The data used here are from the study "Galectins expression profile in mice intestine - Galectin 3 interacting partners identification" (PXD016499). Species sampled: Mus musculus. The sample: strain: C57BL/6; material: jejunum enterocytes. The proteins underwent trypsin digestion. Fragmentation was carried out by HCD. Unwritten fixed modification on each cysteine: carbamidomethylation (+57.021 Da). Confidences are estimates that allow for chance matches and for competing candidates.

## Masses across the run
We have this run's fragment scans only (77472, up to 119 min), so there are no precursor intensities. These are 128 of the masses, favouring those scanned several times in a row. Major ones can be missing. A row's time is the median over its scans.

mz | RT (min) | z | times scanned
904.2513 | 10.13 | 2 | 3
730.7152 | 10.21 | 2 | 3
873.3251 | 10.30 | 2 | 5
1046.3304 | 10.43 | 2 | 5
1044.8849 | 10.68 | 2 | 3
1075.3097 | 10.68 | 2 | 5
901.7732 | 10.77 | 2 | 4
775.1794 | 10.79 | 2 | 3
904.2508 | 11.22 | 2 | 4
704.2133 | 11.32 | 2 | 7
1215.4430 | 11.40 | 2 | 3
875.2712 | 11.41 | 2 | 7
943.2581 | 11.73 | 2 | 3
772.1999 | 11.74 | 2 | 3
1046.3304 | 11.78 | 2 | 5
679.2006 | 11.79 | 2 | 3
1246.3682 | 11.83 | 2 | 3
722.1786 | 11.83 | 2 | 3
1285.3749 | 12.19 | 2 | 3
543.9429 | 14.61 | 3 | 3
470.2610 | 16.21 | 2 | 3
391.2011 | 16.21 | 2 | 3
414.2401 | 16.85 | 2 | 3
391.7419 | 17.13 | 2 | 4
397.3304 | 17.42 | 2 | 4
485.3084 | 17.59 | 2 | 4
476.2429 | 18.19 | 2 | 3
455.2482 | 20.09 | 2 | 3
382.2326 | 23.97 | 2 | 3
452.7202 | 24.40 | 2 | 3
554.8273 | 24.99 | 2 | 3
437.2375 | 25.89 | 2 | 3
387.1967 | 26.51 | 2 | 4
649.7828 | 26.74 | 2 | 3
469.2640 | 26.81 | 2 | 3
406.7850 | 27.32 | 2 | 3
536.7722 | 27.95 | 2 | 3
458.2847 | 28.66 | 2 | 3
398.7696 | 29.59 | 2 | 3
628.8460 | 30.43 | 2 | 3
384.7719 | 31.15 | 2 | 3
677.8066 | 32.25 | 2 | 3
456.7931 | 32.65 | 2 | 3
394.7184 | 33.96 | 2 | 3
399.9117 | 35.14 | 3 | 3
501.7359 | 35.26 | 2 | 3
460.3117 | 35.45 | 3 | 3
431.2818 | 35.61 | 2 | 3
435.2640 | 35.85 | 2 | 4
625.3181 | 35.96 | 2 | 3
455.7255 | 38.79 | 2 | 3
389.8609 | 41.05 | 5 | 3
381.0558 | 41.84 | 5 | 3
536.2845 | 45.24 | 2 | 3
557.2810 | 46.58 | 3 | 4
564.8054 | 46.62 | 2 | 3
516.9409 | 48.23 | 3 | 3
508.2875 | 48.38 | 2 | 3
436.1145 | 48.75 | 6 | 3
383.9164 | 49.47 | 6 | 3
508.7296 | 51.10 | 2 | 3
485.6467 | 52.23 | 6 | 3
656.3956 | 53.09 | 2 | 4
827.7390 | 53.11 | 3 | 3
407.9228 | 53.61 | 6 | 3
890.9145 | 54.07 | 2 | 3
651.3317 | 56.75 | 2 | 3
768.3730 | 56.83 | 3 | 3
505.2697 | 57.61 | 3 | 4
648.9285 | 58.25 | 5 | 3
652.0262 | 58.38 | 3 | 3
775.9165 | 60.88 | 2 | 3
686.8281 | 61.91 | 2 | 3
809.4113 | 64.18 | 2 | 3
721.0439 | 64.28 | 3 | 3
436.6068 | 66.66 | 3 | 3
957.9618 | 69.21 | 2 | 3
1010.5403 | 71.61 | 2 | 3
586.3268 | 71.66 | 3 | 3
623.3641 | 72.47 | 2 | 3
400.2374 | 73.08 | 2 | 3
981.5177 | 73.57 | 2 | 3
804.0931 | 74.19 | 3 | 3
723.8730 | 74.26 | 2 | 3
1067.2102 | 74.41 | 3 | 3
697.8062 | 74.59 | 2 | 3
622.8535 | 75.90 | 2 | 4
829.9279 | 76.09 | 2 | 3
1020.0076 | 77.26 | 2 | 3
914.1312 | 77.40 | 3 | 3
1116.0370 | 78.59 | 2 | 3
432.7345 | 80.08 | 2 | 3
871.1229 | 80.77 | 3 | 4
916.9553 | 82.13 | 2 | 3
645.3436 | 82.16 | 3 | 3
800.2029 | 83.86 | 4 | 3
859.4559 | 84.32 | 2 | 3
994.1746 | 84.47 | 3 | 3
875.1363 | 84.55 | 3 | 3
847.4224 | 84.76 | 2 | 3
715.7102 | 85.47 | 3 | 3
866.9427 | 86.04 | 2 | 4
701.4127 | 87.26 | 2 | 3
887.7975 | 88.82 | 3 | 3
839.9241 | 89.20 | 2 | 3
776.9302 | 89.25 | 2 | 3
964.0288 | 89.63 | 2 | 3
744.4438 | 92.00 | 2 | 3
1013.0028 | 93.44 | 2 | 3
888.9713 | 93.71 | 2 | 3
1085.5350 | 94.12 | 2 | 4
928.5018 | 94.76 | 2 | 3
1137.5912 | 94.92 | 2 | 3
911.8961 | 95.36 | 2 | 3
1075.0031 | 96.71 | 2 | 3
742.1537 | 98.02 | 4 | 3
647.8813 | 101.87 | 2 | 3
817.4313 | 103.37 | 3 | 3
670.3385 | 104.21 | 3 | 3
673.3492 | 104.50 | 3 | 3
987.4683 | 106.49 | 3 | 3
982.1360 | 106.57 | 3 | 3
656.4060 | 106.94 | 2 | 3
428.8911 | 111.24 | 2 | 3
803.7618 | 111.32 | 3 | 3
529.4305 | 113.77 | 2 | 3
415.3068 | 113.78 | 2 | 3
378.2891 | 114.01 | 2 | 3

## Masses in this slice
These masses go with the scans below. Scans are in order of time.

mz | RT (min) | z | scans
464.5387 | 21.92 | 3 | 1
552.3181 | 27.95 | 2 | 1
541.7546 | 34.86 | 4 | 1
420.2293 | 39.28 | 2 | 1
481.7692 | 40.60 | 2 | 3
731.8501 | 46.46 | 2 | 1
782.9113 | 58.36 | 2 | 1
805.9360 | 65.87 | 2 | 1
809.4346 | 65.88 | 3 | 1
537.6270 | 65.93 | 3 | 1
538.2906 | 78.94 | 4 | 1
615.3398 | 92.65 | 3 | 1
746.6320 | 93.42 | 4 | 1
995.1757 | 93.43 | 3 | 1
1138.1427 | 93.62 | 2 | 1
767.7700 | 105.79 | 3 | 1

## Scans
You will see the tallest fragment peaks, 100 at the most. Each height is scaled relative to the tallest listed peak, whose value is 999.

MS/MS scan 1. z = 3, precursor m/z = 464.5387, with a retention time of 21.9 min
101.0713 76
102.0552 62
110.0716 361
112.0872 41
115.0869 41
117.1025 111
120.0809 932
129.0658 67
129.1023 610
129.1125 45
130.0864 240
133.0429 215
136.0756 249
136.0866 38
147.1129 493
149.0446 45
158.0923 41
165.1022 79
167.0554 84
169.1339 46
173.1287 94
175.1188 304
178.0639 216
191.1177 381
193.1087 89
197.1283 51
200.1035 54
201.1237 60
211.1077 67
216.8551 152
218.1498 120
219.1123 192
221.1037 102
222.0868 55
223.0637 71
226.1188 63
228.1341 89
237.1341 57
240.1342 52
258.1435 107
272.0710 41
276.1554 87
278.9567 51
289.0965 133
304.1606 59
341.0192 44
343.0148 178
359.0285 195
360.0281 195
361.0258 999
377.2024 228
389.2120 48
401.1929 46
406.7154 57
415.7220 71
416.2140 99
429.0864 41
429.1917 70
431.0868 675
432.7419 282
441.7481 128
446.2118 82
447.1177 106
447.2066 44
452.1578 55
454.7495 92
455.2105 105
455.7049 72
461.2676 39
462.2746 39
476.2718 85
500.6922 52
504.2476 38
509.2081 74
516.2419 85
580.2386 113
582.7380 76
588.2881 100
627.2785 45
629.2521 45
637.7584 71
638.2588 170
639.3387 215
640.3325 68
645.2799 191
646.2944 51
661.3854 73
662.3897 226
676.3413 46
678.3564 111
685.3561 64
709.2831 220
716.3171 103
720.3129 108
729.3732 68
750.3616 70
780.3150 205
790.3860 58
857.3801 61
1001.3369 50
Fragment matches: y(1) at 147.1129, y(3) at 389.2120, y(4) at 504.2476, y(6) at 720.3129, y(7) at 857.3801, y(7)²⁺ at 429.1917, y(8)²⁺ at 509.2081, y(9)²⁺ at 582.7380, b(2) at 228.1341, y(1)-H2O at 129.1023, y(1)-NH3 at 130.0864, y(2)-NH3 at 258.1435, y(8)-NH3²⁺ at 500.6922, y(10)-H2O²⁺ at 637.7584, y(10)-NH3²⁺ at 638.2588, b(2)-NH3 at 211.1077, immonium Q at 101.0713, immonium H at 110.0716, immonium F at 120.0809, immonium C(cam) at 133.0429
Candidates:
  VQFCHTDDNQK, 99%

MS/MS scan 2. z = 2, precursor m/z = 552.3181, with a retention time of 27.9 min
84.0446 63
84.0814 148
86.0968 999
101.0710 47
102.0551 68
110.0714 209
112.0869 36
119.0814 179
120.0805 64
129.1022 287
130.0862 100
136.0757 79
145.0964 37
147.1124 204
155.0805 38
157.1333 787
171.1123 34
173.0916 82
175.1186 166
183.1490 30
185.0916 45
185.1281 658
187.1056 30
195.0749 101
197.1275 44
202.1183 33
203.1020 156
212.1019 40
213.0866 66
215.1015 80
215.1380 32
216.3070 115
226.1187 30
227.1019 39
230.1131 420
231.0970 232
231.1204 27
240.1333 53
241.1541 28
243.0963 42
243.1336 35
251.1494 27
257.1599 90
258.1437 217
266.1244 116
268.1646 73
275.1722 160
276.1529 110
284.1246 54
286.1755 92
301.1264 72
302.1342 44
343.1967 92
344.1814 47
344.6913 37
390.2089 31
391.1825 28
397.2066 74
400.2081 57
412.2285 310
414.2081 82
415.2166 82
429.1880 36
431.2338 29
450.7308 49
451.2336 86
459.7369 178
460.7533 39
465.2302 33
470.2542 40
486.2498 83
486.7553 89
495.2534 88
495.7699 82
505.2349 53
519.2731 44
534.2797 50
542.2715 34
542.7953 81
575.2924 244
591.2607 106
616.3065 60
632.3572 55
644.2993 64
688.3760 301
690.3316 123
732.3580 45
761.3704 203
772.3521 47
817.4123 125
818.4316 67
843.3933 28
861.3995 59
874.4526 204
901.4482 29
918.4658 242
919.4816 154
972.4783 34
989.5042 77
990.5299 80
Fragment matches: y(1) at 147.1124, y(2) at 276.1529, y(3) at 391.1825, y(4) at 519.2731, y(5) at 632.3572, y(9) at 990.5299, y(9)²⁺ at 495.7699, b(2) at 185.1281, b(3) at 286.1755, y(1)-H2O at 129.1022, y(1)-NH3 at 130.0862, y(2)-H2O at 258.1437, b(3)-H2O at 268.1646, b(9)-H2O²⁺ at 470.2542, a(2) at 157.1333, internal LKDE at 486.2498, immonium E-H2O at 84.0446, immonium K-NH3 at 84.0814, immonium L/I at 86.0968, immonium E at 102.0551
Candidates:
  LATSVLKDEK, 99%
Likely also present: LATELYHQK (2+, m/z 551.80): y(2) at 275.1722, y(3) at 412.2285, b(4) at 415.2166, y(4) at 575.2924, y(5) at 688.3760, y(6) at 817.4123, y(7) at 918.4658, y(8) at 989.5042

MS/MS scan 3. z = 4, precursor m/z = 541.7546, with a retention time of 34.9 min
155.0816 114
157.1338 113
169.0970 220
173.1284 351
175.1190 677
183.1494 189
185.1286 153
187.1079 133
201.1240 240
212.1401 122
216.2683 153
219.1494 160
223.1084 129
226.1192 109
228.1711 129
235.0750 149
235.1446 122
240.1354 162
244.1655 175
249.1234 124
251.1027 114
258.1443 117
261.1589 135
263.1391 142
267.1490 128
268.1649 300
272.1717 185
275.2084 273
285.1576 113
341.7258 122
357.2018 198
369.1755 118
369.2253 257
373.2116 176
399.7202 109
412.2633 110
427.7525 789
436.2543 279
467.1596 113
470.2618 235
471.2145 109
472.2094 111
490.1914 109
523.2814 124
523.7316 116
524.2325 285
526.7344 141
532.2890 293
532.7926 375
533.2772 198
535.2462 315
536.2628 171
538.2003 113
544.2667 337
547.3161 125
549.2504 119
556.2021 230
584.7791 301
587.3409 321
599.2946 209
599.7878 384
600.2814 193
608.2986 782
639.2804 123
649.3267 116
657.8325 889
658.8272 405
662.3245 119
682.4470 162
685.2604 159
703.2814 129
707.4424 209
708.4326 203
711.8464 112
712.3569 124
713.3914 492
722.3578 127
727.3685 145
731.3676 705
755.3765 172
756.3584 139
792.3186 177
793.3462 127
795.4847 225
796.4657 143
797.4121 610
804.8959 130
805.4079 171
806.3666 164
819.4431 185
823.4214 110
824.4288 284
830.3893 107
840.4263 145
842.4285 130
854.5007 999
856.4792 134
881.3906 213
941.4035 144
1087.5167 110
Fragment matches: y(2) at 275.2084, y(3) at 412.2633, y(8) at 1087.5167, y(8)²⁺ at 544.2667, y(9)²⁺ at 608.2986, y(10)²⁺ at 657.8325, y(11)²⁺ at 731.3676, y(12)²⁺ at 804.8959, y(13)²⁺ at 840.4263, b(2) at 235.0750, b(5) at 556.2021, b(6) at 703.2814, y(9)-H2O²⁺ at 599.2946, y(9)-NH3²⁺ at 599.7878, y(10)-NH3²⁺ at 649.3267, y(11)-H2O²⁺ at 722.3578, b(4)-H2O at 467.1596, b(5)-H2O at 538.2003, b(6)-CH4SO at 639.2804, b(6)-H2O at 685.2604
Candidates:
  M[+15.9949]SSYAFFVQTCREEHKK, 99%

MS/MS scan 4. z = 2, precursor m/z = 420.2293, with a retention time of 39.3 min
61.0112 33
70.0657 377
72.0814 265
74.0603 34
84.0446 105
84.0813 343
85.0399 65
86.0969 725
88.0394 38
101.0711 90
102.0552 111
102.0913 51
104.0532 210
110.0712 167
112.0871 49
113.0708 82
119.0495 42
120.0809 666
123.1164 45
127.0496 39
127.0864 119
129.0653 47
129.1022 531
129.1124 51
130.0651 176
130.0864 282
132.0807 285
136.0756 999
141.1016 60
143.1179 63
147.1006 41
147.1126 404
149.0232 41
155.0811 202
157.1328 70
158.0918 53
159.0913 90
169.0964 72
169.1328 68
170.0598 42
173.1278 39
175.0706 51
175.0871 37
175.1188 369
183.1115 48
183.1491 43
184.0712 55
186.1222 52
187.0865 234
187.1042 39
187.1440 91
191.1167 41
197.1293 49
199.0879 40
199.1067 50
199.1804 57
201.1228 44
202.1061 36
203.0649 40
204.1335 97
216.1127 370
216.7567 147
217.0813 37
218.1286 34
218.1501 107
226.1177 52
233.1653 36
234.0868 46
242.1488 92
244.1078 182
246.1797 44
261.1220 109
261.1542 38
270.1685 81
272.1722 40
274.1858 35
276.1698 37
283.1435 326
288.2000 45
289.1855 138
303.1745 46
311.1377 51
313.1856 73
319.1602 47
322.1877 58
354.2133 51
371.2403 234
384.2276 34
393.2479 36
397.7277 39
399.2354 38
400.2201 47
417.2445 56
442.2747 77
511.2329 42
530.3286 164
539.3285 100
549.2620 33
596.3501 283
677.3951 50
Fragment matches: y(1) at 175.1188, y(2) at 274.1858, y(3) at 371.2403, y(4) at 442.2747, y(5) at 539.3285, y(5)²⁺ at 270.1685, y(6) at 596.3501, b(2) at 244.1078, y(1)-NH3 at 158.0918, y(3)-NH3 at 354.2133, a(2) at 216.1127, internal GPA at 226.1177, immonium P at 70.0657, immonium V at 72.0814, immonium R-NH3 at 112.0871, immonium R at 129.1124, immonium W at 159.0913
Candidates:
  GWGPAPVR, 99%

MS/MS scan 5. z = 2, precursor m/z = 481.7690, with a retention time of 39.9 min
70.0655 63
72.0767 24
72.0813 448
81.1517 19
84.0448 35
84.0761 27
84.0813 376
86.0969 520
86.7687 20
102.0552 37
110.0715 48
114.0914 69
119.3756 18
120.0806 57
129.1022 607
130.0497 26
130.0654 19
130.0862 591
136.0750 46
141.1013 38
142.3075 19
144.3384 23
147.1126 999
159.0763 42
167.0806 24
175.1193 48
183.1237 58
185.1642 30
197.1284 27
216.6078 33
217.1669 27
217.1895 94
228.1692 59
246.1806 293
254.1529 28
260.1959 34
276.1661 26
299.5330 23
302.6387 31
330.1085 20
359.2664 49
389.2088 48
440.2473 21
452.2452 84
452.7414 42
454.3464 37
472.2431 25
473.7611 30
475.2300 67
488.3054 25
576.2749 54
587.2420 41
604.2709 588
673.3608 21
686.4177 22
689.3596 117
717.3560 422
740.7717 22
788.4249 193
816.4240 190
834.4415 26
Fragment matches: y(1) at 147.1126, y(2) at 246.1806, y(3) at 359.2664, y(4) at 488.3054, b(1) at 183.1237, b(3) at 475.2300, b(4) at 604.2709, b(4)²⁺ at 302.6387, b(5) at 717.3560, b(6) at 816.4240, y(1)-H2O at 129.1022, y(1)-NH3 at 130.0862, y(2)-H2O at 228.1692, b(4)-NH3 at 587.2420, a(4) at 576.2749, a(5) at 689.3596, a(6) at 788.4249, immonium V at 72.0813, immonium E-H2O at 84.0448, immonium K-NH3 at 84.0813, immonium L/I at 86.0969, immonium E at 102.0552, immonium Y at 136.0750
Candidates:
  [+26.0157]-RYEEIVK, 80%
  other, 20%

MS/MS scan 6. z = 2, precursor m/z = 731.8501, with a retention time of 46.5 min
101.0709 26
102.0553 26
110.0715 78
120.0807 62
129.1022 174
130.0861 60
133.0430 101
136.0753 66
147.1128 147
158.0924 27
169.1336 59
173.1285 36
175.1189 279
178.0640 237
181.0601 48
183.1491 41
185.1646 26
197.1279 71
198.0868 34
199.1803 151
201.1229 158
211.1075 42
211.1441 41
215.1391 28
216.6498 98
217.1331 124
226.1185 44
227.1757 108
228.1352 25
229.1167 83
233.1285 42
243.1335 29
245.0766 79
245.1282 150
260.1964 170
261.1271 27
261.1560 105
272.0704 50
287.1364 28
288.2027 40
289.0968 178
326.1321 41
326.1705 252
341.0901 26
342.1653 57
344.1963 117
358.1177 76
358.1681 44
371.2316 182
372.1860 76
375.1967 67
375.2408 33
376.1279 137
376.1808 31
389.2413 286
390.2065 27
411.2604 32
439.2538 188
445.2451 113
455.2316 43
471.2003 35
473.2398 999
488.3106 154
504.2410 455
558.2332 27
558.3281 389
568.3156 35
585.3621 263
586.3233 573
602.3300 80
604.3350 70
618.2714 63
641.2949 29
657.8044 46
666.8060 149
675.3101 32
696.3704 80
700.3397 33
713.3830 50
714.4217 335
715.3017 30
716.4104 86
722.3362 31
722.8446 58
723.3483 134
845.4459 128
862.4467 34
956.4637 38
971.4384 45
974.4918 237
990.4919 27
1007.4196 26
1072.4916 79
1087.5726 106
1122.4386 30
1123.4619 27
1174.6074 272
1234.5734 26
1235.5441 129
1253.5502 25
Fragment matches: y(1) at 175.1189, y(2) at 288.2027, y(6) at 716.4104, y(7) at 845.4459, y(8) at 974.4918, y(9) at 1087.5726, y(10) at 1174.6074, b(2) at 289.0968, b(3) at 376.1279, y(1)-NH3 at 158.0924, b(2)-NH3 at 272.0704, b(3)-H2O at 358.1177, b(4)-H2O at 471.2003, a(1) at 133.0430, precursor-H2O²⁺ at 722.8446, immonium Q at 101.0709, immonium E at 102.0553
Candidates:
  CQSLEENNLSLR, 99%

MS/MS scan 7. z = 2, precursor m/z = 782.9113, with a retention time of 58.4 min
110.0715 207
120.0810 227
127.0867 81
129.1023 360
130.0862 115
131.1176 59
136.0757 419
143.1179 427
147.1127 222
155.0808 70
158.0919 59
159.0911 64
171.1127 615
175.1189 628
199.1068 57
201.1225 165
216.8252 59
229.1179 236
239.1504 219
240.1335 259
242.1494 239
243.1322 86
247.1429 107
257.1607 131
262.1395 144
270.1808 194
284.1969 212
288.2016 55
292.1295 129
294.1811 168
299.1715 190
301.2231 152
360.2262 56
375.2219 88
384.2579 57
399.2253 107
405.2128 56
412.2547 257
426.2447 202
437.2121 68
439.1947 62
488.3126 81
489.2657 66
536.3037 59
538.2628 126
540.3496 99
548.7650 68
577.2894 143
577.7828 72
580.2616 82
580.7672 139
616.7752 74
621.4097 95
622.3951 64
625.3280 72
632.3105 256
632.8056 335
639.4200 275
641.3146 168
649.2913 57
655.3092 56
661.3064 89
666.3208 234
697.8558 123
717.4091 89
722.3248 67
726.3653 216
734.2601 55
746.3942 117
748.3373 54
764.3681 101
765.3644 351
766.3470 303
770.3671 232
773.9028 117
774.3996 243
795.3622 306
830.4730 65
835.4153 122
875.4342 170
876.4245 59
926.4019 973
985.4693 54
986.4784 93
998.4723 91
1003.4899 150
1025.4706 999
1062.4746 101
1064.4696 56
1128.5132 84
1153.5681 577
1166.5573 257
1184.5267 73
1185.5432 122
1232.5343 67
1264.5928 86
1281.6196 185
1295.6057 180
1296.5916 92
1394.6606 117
Fragment matches: y(1) at 175.1189, y(3) at 437.2121, y(4) at 538.2628, y(5) at 666.3208, y(6) at 795.3622, y(7) at 926.4019, y(8) at 1025.4706, y(9) at 1153.5681, y(9)²⁺ at 577.2894, y(10) at 1281.6196, y(10)²⁺ at 641.3146, y(11)²⁺ at 697.8558, y(12)²⁺ at 726.3653, b(2) at 171.1127, b(3) at 284.1969, b(4) at 412.2547, b(5) at 540.3496, b(6) at 639.4200, y(1)-NH3 at 158.0919, y(5)-NH3 at 649.2913, y(10)-NH3 at 1264.5928, y(10)-H2O²⁺ at 632.3105, y(10)-NH3²⁺ at 632.8056, b(6)-H2O at 621.4097, b(6)-NH3 at 622.3951, a(2) at 143.1179, a(4) at 384.2579, precursor-H2O²⁺ at 773.9028, precursor-NH3²⁺ at 774.3996, internal IQ at 242.1494, internal QK at 257.1607, internal GIQ at 299.1715, immonium F at 120.0810
Candidates:
  LGIQKVMEQTFDR, 99%

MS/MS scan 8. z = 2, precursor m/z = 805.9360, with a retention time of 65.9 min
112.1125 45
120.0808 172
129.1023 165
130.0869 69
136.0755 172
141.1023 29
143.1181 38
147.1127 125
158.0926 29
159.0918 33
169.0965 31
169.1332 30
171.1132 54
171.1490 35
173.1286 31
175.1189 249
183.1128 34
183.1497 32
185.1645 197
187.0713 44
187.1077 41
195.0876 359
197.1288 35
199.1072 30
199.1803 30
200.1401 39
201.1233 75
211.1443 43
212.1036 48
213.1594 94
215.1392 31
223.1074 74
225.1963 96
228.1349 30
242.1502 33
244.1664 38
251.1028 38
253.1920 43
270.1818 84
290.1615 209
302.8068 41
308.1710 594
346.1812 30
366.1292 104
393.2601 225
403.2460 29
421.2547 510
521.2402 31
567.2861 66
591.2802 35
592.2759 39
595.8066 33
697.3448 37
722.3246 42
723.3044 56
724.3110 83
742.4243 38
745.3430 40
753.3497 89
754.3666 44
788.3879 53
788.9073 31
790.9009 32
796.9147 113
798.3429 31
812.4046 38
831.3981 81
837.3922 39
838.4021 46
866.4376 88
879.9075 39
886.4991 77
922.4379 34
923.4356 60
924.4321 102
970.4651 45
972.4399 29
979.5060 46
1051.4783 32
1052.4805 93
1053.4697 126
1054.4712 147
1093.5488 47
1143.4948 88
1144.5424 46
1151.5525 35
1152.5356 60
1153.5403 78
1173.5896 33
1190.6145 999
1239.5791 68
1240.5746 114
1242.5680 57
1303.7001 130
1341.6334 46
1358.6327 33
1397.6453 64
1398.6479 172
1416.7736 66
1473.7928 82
Fragment matches: y(1) at 175.1189, y(5) at 567.2861, y(7) at 753.3497, y(8) at 866.4376, y(9) at 979.5060, y(10) at 1093.5488, y(11) at 1190.6145, y(11)²⁺ at 595.8066, y(12) at 1303.7001, y(13) at 1416.7736, y(14) at 1473.7928, b(2) at 195.0876, b(3) at 308.1710, b(4) at 421.2547, y(1)-NH3 at 158.0926, y(11)-NH3 at 1173.5896, b(3)-H2O at 290.1615, b(4)-H2O at 403.2460, a(4) at 393.2601, internal GL-CO at 143.1181, internal GL at 171.1132, internal IP-CO at 183.1497, internal GE at 187.0713, internal NL-CO at 200.1401, internal IP at 211.1443, internal PN at 212.1036, internal NL at 228.1349, immonium Y at 136.0755
Candidates:
  HGLIPNLLGEGTYAR, 99%

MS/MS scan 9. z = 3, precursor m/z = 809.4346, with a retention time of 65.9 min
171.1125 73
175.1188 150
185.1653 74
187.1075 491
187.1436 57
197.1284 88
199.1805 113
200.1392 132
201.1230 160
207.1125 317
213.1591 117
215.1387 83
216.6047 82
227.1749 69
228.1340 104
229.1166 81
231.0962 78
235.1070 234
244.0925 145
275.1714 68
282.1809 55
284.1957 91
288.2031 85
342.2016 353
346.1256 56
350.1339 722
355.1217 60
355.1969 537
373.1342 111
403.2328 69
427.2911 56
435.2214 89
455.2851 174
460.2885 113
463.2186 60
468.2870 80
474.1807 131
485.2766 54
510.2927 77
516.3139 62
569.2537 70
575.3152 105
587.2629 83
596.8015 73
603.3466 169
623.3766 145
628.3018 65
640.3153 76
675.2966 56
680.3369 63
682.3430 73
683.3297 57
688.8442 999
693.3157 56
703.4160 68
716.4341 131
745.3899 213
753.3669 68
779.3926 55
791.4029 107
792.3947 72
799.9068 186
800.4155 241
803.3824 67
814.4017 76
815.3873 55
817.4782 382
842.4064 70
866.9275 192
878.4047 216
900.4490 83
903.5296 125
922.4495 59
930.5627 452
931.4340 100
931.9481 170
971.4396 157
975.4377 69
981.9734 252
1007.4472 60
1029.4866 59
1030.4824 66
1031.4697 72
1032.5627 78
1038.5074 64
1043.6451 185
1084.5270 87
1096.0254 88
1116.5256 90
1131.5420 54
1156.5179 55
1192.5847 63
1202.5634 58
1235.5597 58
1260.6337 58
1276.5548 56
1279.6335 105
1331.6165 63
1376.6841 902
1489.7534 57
Fragment matches: y(3) at 275.1714, y(4) at 403.2328, y(5) at 516.3139, y(6) at 603.3466, y(7) at 716.4341, y(8) at 817.4782, y(9) at 930.5627, y(10) at 1043.6451, b(2) at 228.1340, b(4) at 485.2766, b(7) at 842.4064, b(8) at 971.4396, b(9) at 1084.5270, b(11)²⁺ at 628.3018, y(2)-NH3 at 201.1230, b(12)-H2O²⁺ at 683.3297, a(2) at 200.1392, a(7) at 814.4017
Candidates:
  NLKEQNDELNGQIITLSIQGAK, 99%

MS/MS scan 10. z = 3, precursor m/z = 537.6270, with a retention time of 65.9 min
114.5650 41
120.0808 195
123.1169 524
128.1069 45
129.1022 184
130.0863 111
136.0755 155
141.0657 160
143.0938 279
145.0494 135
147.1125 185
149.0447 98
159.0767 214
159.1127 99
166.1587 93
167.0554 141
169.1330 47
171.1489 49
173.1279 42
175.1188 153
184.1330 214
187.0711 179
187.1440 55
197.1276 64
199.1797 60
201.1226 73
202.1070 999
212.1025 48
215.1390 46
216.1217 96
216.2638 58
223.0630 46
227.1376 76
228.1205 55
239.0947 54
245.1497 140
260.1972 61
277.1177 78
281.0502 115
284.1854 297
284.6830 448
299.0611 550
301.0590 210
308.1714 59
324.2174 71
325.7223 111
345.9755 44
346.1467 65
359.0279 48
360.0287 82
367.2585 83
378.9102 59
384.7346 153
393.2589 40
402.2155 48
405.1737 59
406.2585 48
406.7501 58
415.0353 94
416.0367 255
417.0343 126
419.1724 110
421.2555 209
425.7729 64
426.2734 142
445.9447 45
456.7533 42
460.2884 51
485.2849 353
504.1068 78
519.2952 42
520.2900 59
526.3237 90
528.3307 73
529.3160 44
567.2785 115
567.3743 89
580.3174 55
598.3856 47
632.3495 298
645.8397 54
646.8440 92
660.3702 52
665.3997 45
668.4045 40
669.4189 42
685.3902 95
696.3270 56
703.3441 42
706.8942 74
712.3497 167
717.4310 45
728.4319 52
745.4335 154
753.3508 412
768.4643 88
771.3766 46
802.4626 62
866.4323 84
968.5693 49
Same neutral mass as scan 8, in a different charge state and at about the same time. The peaks in common include that scan's b(3), b(4), y(1), y(7) and y(8).
Fragment matches: y(1) at 175.1188, y(6) at 696.3270, y(7) at 753.3508, y(8) at 866.4323, b(3) at 308.1714, b(4) at 421.2555, b(6) at 632.3495, b(7) at 745.4335, a(4) at 393.2589, immonium Y at 136.0755
Candidates:
  HGLIPNLLGEGTYAR, 90%

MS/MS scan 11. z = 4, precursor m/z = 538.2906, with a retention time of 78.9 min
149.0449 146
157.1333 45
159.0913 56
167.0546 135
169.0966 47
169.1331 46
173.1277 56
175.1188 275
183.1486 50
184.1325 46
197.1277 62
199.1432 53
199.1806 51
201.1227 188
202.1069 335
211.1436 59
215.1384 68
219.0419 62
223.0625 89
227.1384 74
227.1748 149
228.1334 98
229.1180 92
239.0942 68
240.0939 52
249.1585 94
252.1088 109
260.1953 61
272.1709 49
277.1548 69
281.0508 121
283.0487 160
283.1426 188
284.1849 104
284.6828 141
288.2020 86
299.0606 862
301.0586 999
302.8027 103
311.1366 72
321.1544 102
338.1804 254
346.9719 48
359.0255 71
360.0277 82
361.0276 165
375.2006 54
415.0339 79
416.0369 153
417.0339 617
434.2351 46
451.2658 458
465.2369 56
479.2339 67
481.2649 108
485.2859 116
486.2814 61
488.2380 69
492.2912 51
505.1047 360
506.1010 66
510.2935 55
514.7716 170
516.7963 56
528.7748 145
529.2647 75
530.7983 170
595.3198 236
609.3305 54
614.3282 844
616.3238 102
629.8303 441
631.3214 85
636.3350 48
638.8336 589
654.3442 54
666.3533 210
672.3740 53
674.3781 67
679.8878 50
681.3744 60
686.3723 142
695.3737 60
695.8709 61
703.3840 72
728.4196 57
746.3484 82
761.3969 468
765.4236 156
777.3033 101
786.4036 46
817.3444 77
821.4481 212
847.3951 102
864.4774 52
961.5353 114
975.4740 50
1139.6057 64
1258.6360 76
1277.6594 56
Fragment matches: y(1) at 175.1188, y(2) at 338.1804, y(3) at 451.2658, y(4) at 614.3282, y(5) at 761.3969, b(2) at 252.1088, b(8)²⁺ at 481.2649, b(9)²⁺ at 530.7983, b(10)²⁺ at 595.3198, b(11)²⁺ at 638.8336, b(12)²⁺ at 695.3737, y(2)-NH3 at 321.1544, y(3)-NH3 at 434.2351, b(11)-H2O²⁺ at 629.8303, b(12)-H2O²⁺ at 686.3723, b(12)²⁺+i at 695.8709
Candidates:
  HNLLRPETVESLFYLYR, 99%

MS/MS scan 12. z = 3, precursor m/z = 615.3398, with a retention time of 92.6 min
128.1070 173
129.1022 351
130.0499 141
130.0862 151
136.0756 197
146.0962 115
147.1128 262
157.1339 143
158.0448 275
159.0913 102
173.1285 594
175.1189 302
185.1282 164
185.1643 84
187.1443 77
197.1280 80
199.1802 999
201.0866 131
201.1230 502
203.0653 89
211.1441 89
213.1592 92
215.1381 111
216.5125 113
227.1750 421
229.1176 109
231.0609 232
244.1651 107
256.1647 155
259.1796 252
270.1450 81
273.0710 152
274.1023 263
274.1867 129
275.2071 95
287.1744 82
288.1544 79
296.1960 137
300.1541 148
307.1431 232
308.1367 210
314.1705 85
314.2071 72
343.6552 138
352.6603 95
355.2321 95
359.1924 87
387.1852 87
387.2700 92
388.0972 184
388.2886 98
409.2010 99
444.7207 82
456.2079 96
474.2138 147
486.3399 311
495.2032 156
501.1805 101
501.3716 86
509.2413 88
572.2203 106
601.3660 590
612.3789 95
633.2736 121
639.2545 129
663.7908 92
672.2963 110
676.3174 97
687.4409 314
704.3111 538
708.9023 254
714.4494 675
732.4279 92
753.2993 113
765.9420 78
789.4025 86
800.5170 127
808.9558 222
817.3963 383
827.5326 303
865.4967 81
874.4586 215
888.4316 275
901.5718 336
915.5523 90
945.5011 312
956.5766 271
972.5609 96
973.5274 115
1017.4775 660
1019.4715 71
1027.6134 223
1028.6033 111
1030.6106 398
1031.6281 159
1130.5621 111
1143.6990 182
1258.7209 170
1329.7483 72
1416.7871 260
Fragment matches: y(1) at 175.1189, y(2) at 274.1867, y(3) at 387.2700, y(4) at 486.3399, y(5) at 601.3660, y(6) at 714.4494, y(7) at 827.5326, y(8) at 956.5766, y(9) at 1027.6134, b(5) at 633.2736, b(6) at 704.3111, b(6)²⁺ at 352.6603, b(7) at 817.3963, b(7)²⁺ at 409.2010, b(8) at 888.4316, b(8)²⁺ at 444.7207, b(9) at 1017.4775, b(9)²⁺ at 509.2413, b(10) at 1130.5621, b(5)-H2O²⁺ at 308.1367, b(6)-H2O²⁺ at 343.6552, a(6) at 676.3174, a(7) at 789.4025, internal ALA at 256.1647, internal LAE at 314.1705
Candidates:
  RSCQTALAEILDVLVR, 99%
Likely also present: ILSISADIETIGEILKK (3+, m/z 615.03): y(1) at 147.1128, b(2) at 227.1750, y(2) at 275.2071, b(3) at 314.2071, y(3) at 388.2886, y(4) at 501.3716, y(6) at 687.4409, y(7) at 800.5170, y(8) at 901.5718, y(9) at 1030.6106, y(10) at 1143.6990, y(11) at 1258.7209, y(13) at 1416.7871

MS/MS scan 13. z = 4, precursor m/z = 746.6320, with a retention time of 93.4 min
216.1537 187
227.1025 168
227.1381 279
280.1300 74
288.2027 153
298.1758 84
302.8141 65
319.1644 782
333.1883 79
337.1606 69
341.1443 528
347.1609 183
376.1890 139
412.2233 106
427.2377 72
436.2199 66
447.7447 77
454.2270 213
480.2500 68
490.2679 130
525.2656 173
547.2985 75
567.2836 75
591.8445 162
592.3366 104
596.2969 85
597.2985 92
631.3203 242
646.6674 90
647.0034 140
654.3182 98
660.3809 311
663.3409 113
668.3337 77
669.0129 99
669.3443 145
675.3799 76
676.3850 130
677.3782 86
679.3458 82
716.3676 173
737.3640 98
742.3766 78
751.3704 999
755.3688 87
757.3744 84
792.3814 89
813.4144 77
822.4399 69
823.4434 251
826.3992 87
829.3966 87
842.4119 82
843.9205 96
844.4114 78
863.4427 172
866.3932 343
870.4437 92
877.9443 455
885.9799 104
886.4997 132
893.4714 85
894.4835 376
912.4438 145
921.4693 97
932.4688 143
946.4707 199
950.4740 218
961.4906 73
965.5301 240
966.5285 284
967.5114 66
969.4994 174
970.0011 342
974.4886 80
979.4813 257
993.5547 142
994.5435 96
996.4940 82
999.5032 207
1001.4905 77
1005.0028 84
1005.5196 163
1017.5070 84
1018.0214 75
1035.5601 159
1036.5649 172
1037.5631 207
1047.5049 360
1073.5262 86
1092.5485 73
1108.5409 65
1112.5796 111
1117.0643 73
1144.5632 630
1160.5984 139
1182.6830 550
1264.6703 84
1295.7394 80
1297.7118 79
Fragment matches: nothing assigned
Candidates: no confident match

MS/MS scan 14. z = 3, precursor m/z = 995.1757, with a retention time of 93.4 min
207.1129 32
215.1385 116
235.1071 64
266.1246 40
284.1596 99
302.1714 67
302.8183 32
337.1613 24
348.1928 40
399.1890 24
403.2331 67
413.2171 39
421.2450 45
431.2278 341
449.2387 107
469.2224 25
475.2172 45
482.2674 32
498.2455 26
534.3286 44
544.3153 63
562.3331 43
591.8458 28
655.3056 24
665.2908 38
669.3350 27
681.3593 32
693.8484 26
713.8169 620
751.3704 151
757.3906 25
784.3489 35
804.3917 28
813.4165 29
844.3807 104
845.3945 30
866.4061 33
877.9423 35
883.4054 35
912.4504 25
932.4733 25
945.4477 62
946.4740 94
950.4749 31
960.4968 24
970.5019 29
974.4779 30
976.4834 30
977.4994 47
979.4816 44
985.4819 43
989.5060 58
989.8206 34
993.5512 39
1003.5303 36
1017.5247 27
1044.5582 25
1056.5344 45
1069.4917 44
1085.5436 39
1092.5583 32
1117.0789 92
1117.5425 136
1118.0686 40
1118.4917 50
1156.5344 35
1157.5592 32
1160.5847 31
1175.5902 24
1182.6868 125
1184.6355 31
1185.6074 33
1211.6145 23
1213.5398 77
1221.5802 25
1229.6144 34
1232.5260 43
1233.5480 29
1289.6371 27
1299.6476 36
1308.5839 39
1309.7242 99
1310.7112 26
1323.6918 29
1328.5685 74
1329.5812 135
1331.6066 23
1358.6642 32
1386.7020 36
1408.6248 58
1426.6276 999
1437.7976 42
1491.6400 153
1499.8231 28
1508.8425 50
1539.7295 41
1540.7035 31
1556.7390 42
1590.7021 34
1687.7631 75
Fragment matches: y(7) at 751.3704, y(8) at 866.4061, y(9) at 979.4816, y(10) at 1092.5583, y(11) at 1229.6144, y(12) at 1358.6642, y(16)²⁺ at 912.4504, y(18)²⁺ at 1017.5247, b(4) at 482.2674, b(8) at 950.4749, b(14)²⁺ at 813.4165, b(15)²⁺ at 877.9423, b(16)²⁺ at 946.4740, b(19)²⁺ at 1117.0789, y(11)-H2O at 1211.6145, y(17)-NH3²⁺ at 960.4968, b(8)-H2O at 932.4733, precursor-NH3³⁺ at 989.5060
Candidates:
  [+26.0157]-IRADAYFSPIHSQLEHLLDPSSFTGR, 25%
  other, 75%

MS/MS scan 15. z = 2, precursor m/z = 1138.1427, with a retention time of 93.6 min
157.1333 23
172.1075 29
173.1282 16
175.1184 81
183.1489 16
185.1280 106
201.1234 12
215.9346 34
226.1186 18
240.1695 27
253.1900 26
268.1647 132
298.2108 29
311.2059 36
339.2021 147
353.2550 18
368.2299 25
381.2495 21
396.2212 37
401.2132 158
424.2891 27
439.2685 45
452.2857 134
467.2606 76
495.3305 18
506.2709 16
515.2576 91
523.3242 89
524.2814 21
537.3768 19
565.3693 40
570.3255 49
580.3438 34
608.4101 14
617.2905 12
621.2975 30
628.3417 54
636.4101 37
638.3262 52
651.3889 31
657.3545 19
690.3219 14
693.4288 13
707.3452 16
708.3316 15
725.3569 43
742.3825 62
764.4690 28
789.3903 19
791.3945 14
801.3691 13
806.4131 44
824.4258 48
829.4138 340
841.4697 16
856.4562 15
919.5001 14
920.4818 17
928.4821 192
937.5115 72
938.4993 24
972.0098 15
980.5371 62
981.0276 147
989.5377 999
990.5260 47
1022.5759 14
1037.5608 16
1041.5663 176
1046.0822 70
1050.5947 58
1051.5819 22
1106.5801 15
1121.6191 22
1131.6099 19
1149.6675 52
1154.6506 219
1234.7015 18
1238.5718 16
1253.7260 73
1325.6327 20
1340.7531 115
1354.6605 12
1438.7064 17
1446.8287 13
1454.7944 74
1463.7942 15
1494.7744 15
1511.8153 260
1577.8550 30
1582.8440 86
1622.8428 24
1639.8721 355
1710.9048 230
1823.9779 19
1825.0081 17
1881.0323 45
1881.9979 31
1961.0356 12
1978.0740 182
Fragment matches: y(1) at 175.1184, y(3) at 401.2132, y(4) at 515.2576, y(5) at 628.3417, y(6) at 742.3825, y(7) at 829.4138, y(8) at 928.4821, y(9) at 1041.5663, y(10) at 1154.6506, y(11) at 1253.7260, y(12) at 1340.7531, y(13) at 1454.7944, y(14) at 1511.8153, y(15) at 1582.8440, y(16) at 1639.8721, y(17) at 1710.9048, y(18) at 1823.9779, y(19) at 1881.0323, y(20) at 1978.0740, y(20)²⁺ at 989.5377, y(21)²⁺ at 1046.0822, b(2) at 185.1280, b(3) at 298.2108, b(5) at 452.2857, b(6) at 565.3693, b(7) at 636.4101, b(8) at 693.4288, b(9) at 764.4690, b(13) at 1121.6191, b(14) at 1234.7015, y(6)-NH3 at 725.3569, y(14)-NH3 at 1494.7744, y(16)-NH3 at 1622.8428, y(20)-NH3 at 1961.0356, y(20)-H2O²⁺ at 980.5371, y(20)-NH3²⁺ at 981.0276, y(21)-NH3²⁺ at 1037.5608, a(2) at 157.1333, a(5) at 424.2891, a(6) at 537.3768, a(7) at 608.4101, internal IPG at 268.1647, internal AIPG at 339.2021, internal IPGL at 381.2495, internal PGLAG at 396.2212, internal PGLAGA at 467.2606
Candidates:
  IAIPGLAGAGNSVLLVSNLNPER, 99%

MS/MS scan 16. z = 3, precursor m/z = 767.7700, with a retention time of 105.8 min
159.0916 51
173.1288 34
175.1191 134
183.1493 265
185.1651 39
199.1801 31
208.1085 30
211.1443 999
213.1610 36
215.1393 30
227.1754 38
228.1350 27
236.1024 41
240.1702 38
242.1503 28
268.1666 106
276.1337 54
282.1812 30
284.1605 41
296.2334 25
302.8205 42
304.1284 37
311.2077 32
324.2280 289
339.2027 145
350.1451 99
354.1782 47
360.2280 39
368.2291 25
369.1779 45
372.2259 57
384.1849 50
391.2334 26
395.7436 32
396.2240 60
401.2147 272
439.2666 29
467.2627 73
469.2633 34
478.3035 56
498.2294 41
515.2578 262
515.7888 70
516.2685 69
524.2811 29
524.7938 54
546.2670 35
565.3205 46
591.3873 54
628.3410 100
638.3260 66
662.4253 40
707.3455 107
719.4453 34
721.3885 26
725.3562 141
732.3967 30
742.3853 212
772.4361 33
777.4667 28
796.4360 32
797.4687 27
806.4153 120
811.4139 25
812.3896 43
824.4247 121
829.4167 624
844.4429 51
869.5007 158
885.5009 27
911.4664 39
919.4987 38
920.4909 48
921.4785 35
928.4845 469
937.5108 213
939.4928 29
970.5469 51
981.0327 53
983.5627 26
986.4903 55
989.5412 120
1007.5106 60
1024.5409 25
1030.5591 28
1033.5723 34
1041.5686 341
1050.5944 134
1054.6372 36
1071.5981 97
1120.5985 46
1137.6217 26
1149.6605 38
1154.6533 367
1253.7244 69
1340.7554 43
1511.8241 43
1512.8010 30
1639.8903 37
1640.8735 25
Compared with scan 15, the neutral mass is about 26.02 Da heavier. The peaks in common include that scan's y(8), y(9), y(10), y(11), y(12), y(14), y(16) and y(20)²⁺. Moved by the same mass: scan 15's b(2) to 211.1443, b(3) to 324.2280, b(5) to 478.3035, b(6) to 591.3873, b(7) to 662.4253.
Fragment matches: y(1) at 175.1191, y(3) at 401.2147, y(4) at 515.2578, y(5) at 628.3410, y(6) at 742.3853, y(7) at 829.4167, y(8) at 928.4845, y(9) at 1041.5686, y(10) at 1154.6533, y(11) at 1253.7244, y(12) at 1340.7554, y(14) at 1511.8241, y(16) at 1639.8903, y(20)²⁺ at 989.5412, b(2) at 211.1443, b(3) at 324.2280, b(5) at 478.3035, b(6) at 591.3873, b(7) at 662.4253, b(8) at 719.4453, y(3)-NH3 at 384.1849, y(4)-NH3 at 498.2294, y(6)-NH3 at 725.3562, y(7)-H2O at 811.4139, y(7)-NH3 at 812.3896, y(8)-NH3 at 911.4664, y(9)-NH3 at 1024.5409, y(10)-NH3 at 1137.6217, y(20)-NH3²⁺ at 981.0327, a(2) at 183.1493, a(3) at 296.2334, internal VL-CO at 185.1651, internal LL-CO at 199.1801, internal VL at 213.1610, internal LL at 227.1754, internal NL at 228.1350, internal GLA at 242.1503, internal IPG at 268.1666, internal AIP at 282.1812, internal AIPG at 339.2027, internal PGLAG at 396.2240, internal PGLAGA at 467.2627
Candidates:
  [+26.0157]-IAIPGLAGAGNSVLLVSNLNPER, 85%
  other, 15%

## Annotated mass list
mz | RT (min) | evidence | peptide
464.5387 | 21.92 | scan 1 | VQFCHTDDNQK
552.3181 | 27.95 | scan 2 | LATSVLKDEK
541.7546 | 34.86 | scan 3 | M[+15.9949]SSYAFFVQTCREEHKK
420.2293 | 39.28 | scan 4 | GWGPAPVR
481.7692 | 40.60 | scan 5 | [+26.0157]-RYEEIVK (uncertain)
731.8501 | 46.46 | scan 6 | CQSLEENNLSLR
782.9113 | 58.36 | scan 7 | LGIQKVMEQTFDR
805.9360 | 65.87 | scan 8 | HGLIPNLLGEGTYAR
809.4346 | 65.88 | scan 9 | NLKEQNDELNGQIITLSIQGAK
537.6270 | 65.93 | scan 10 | HGLIPNLLGEGTYAR
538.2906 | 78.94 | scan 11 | HNLLRPETVESLFYLYR
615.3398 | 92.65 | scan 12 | RSCQTALAEILDVLVR
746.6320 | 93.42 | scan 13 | unknown
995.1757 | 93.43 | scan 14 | [+26.0157]-IRADAYFSPIHSQLEHLLDPSSFTGR (only a guess)
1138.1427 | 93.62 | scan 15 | IAIPGLAGAGNSVLLVSNLNPER
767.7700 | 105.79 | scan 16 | [+26.0157]-IAIPGLAGAGNSVLLVSNLNPER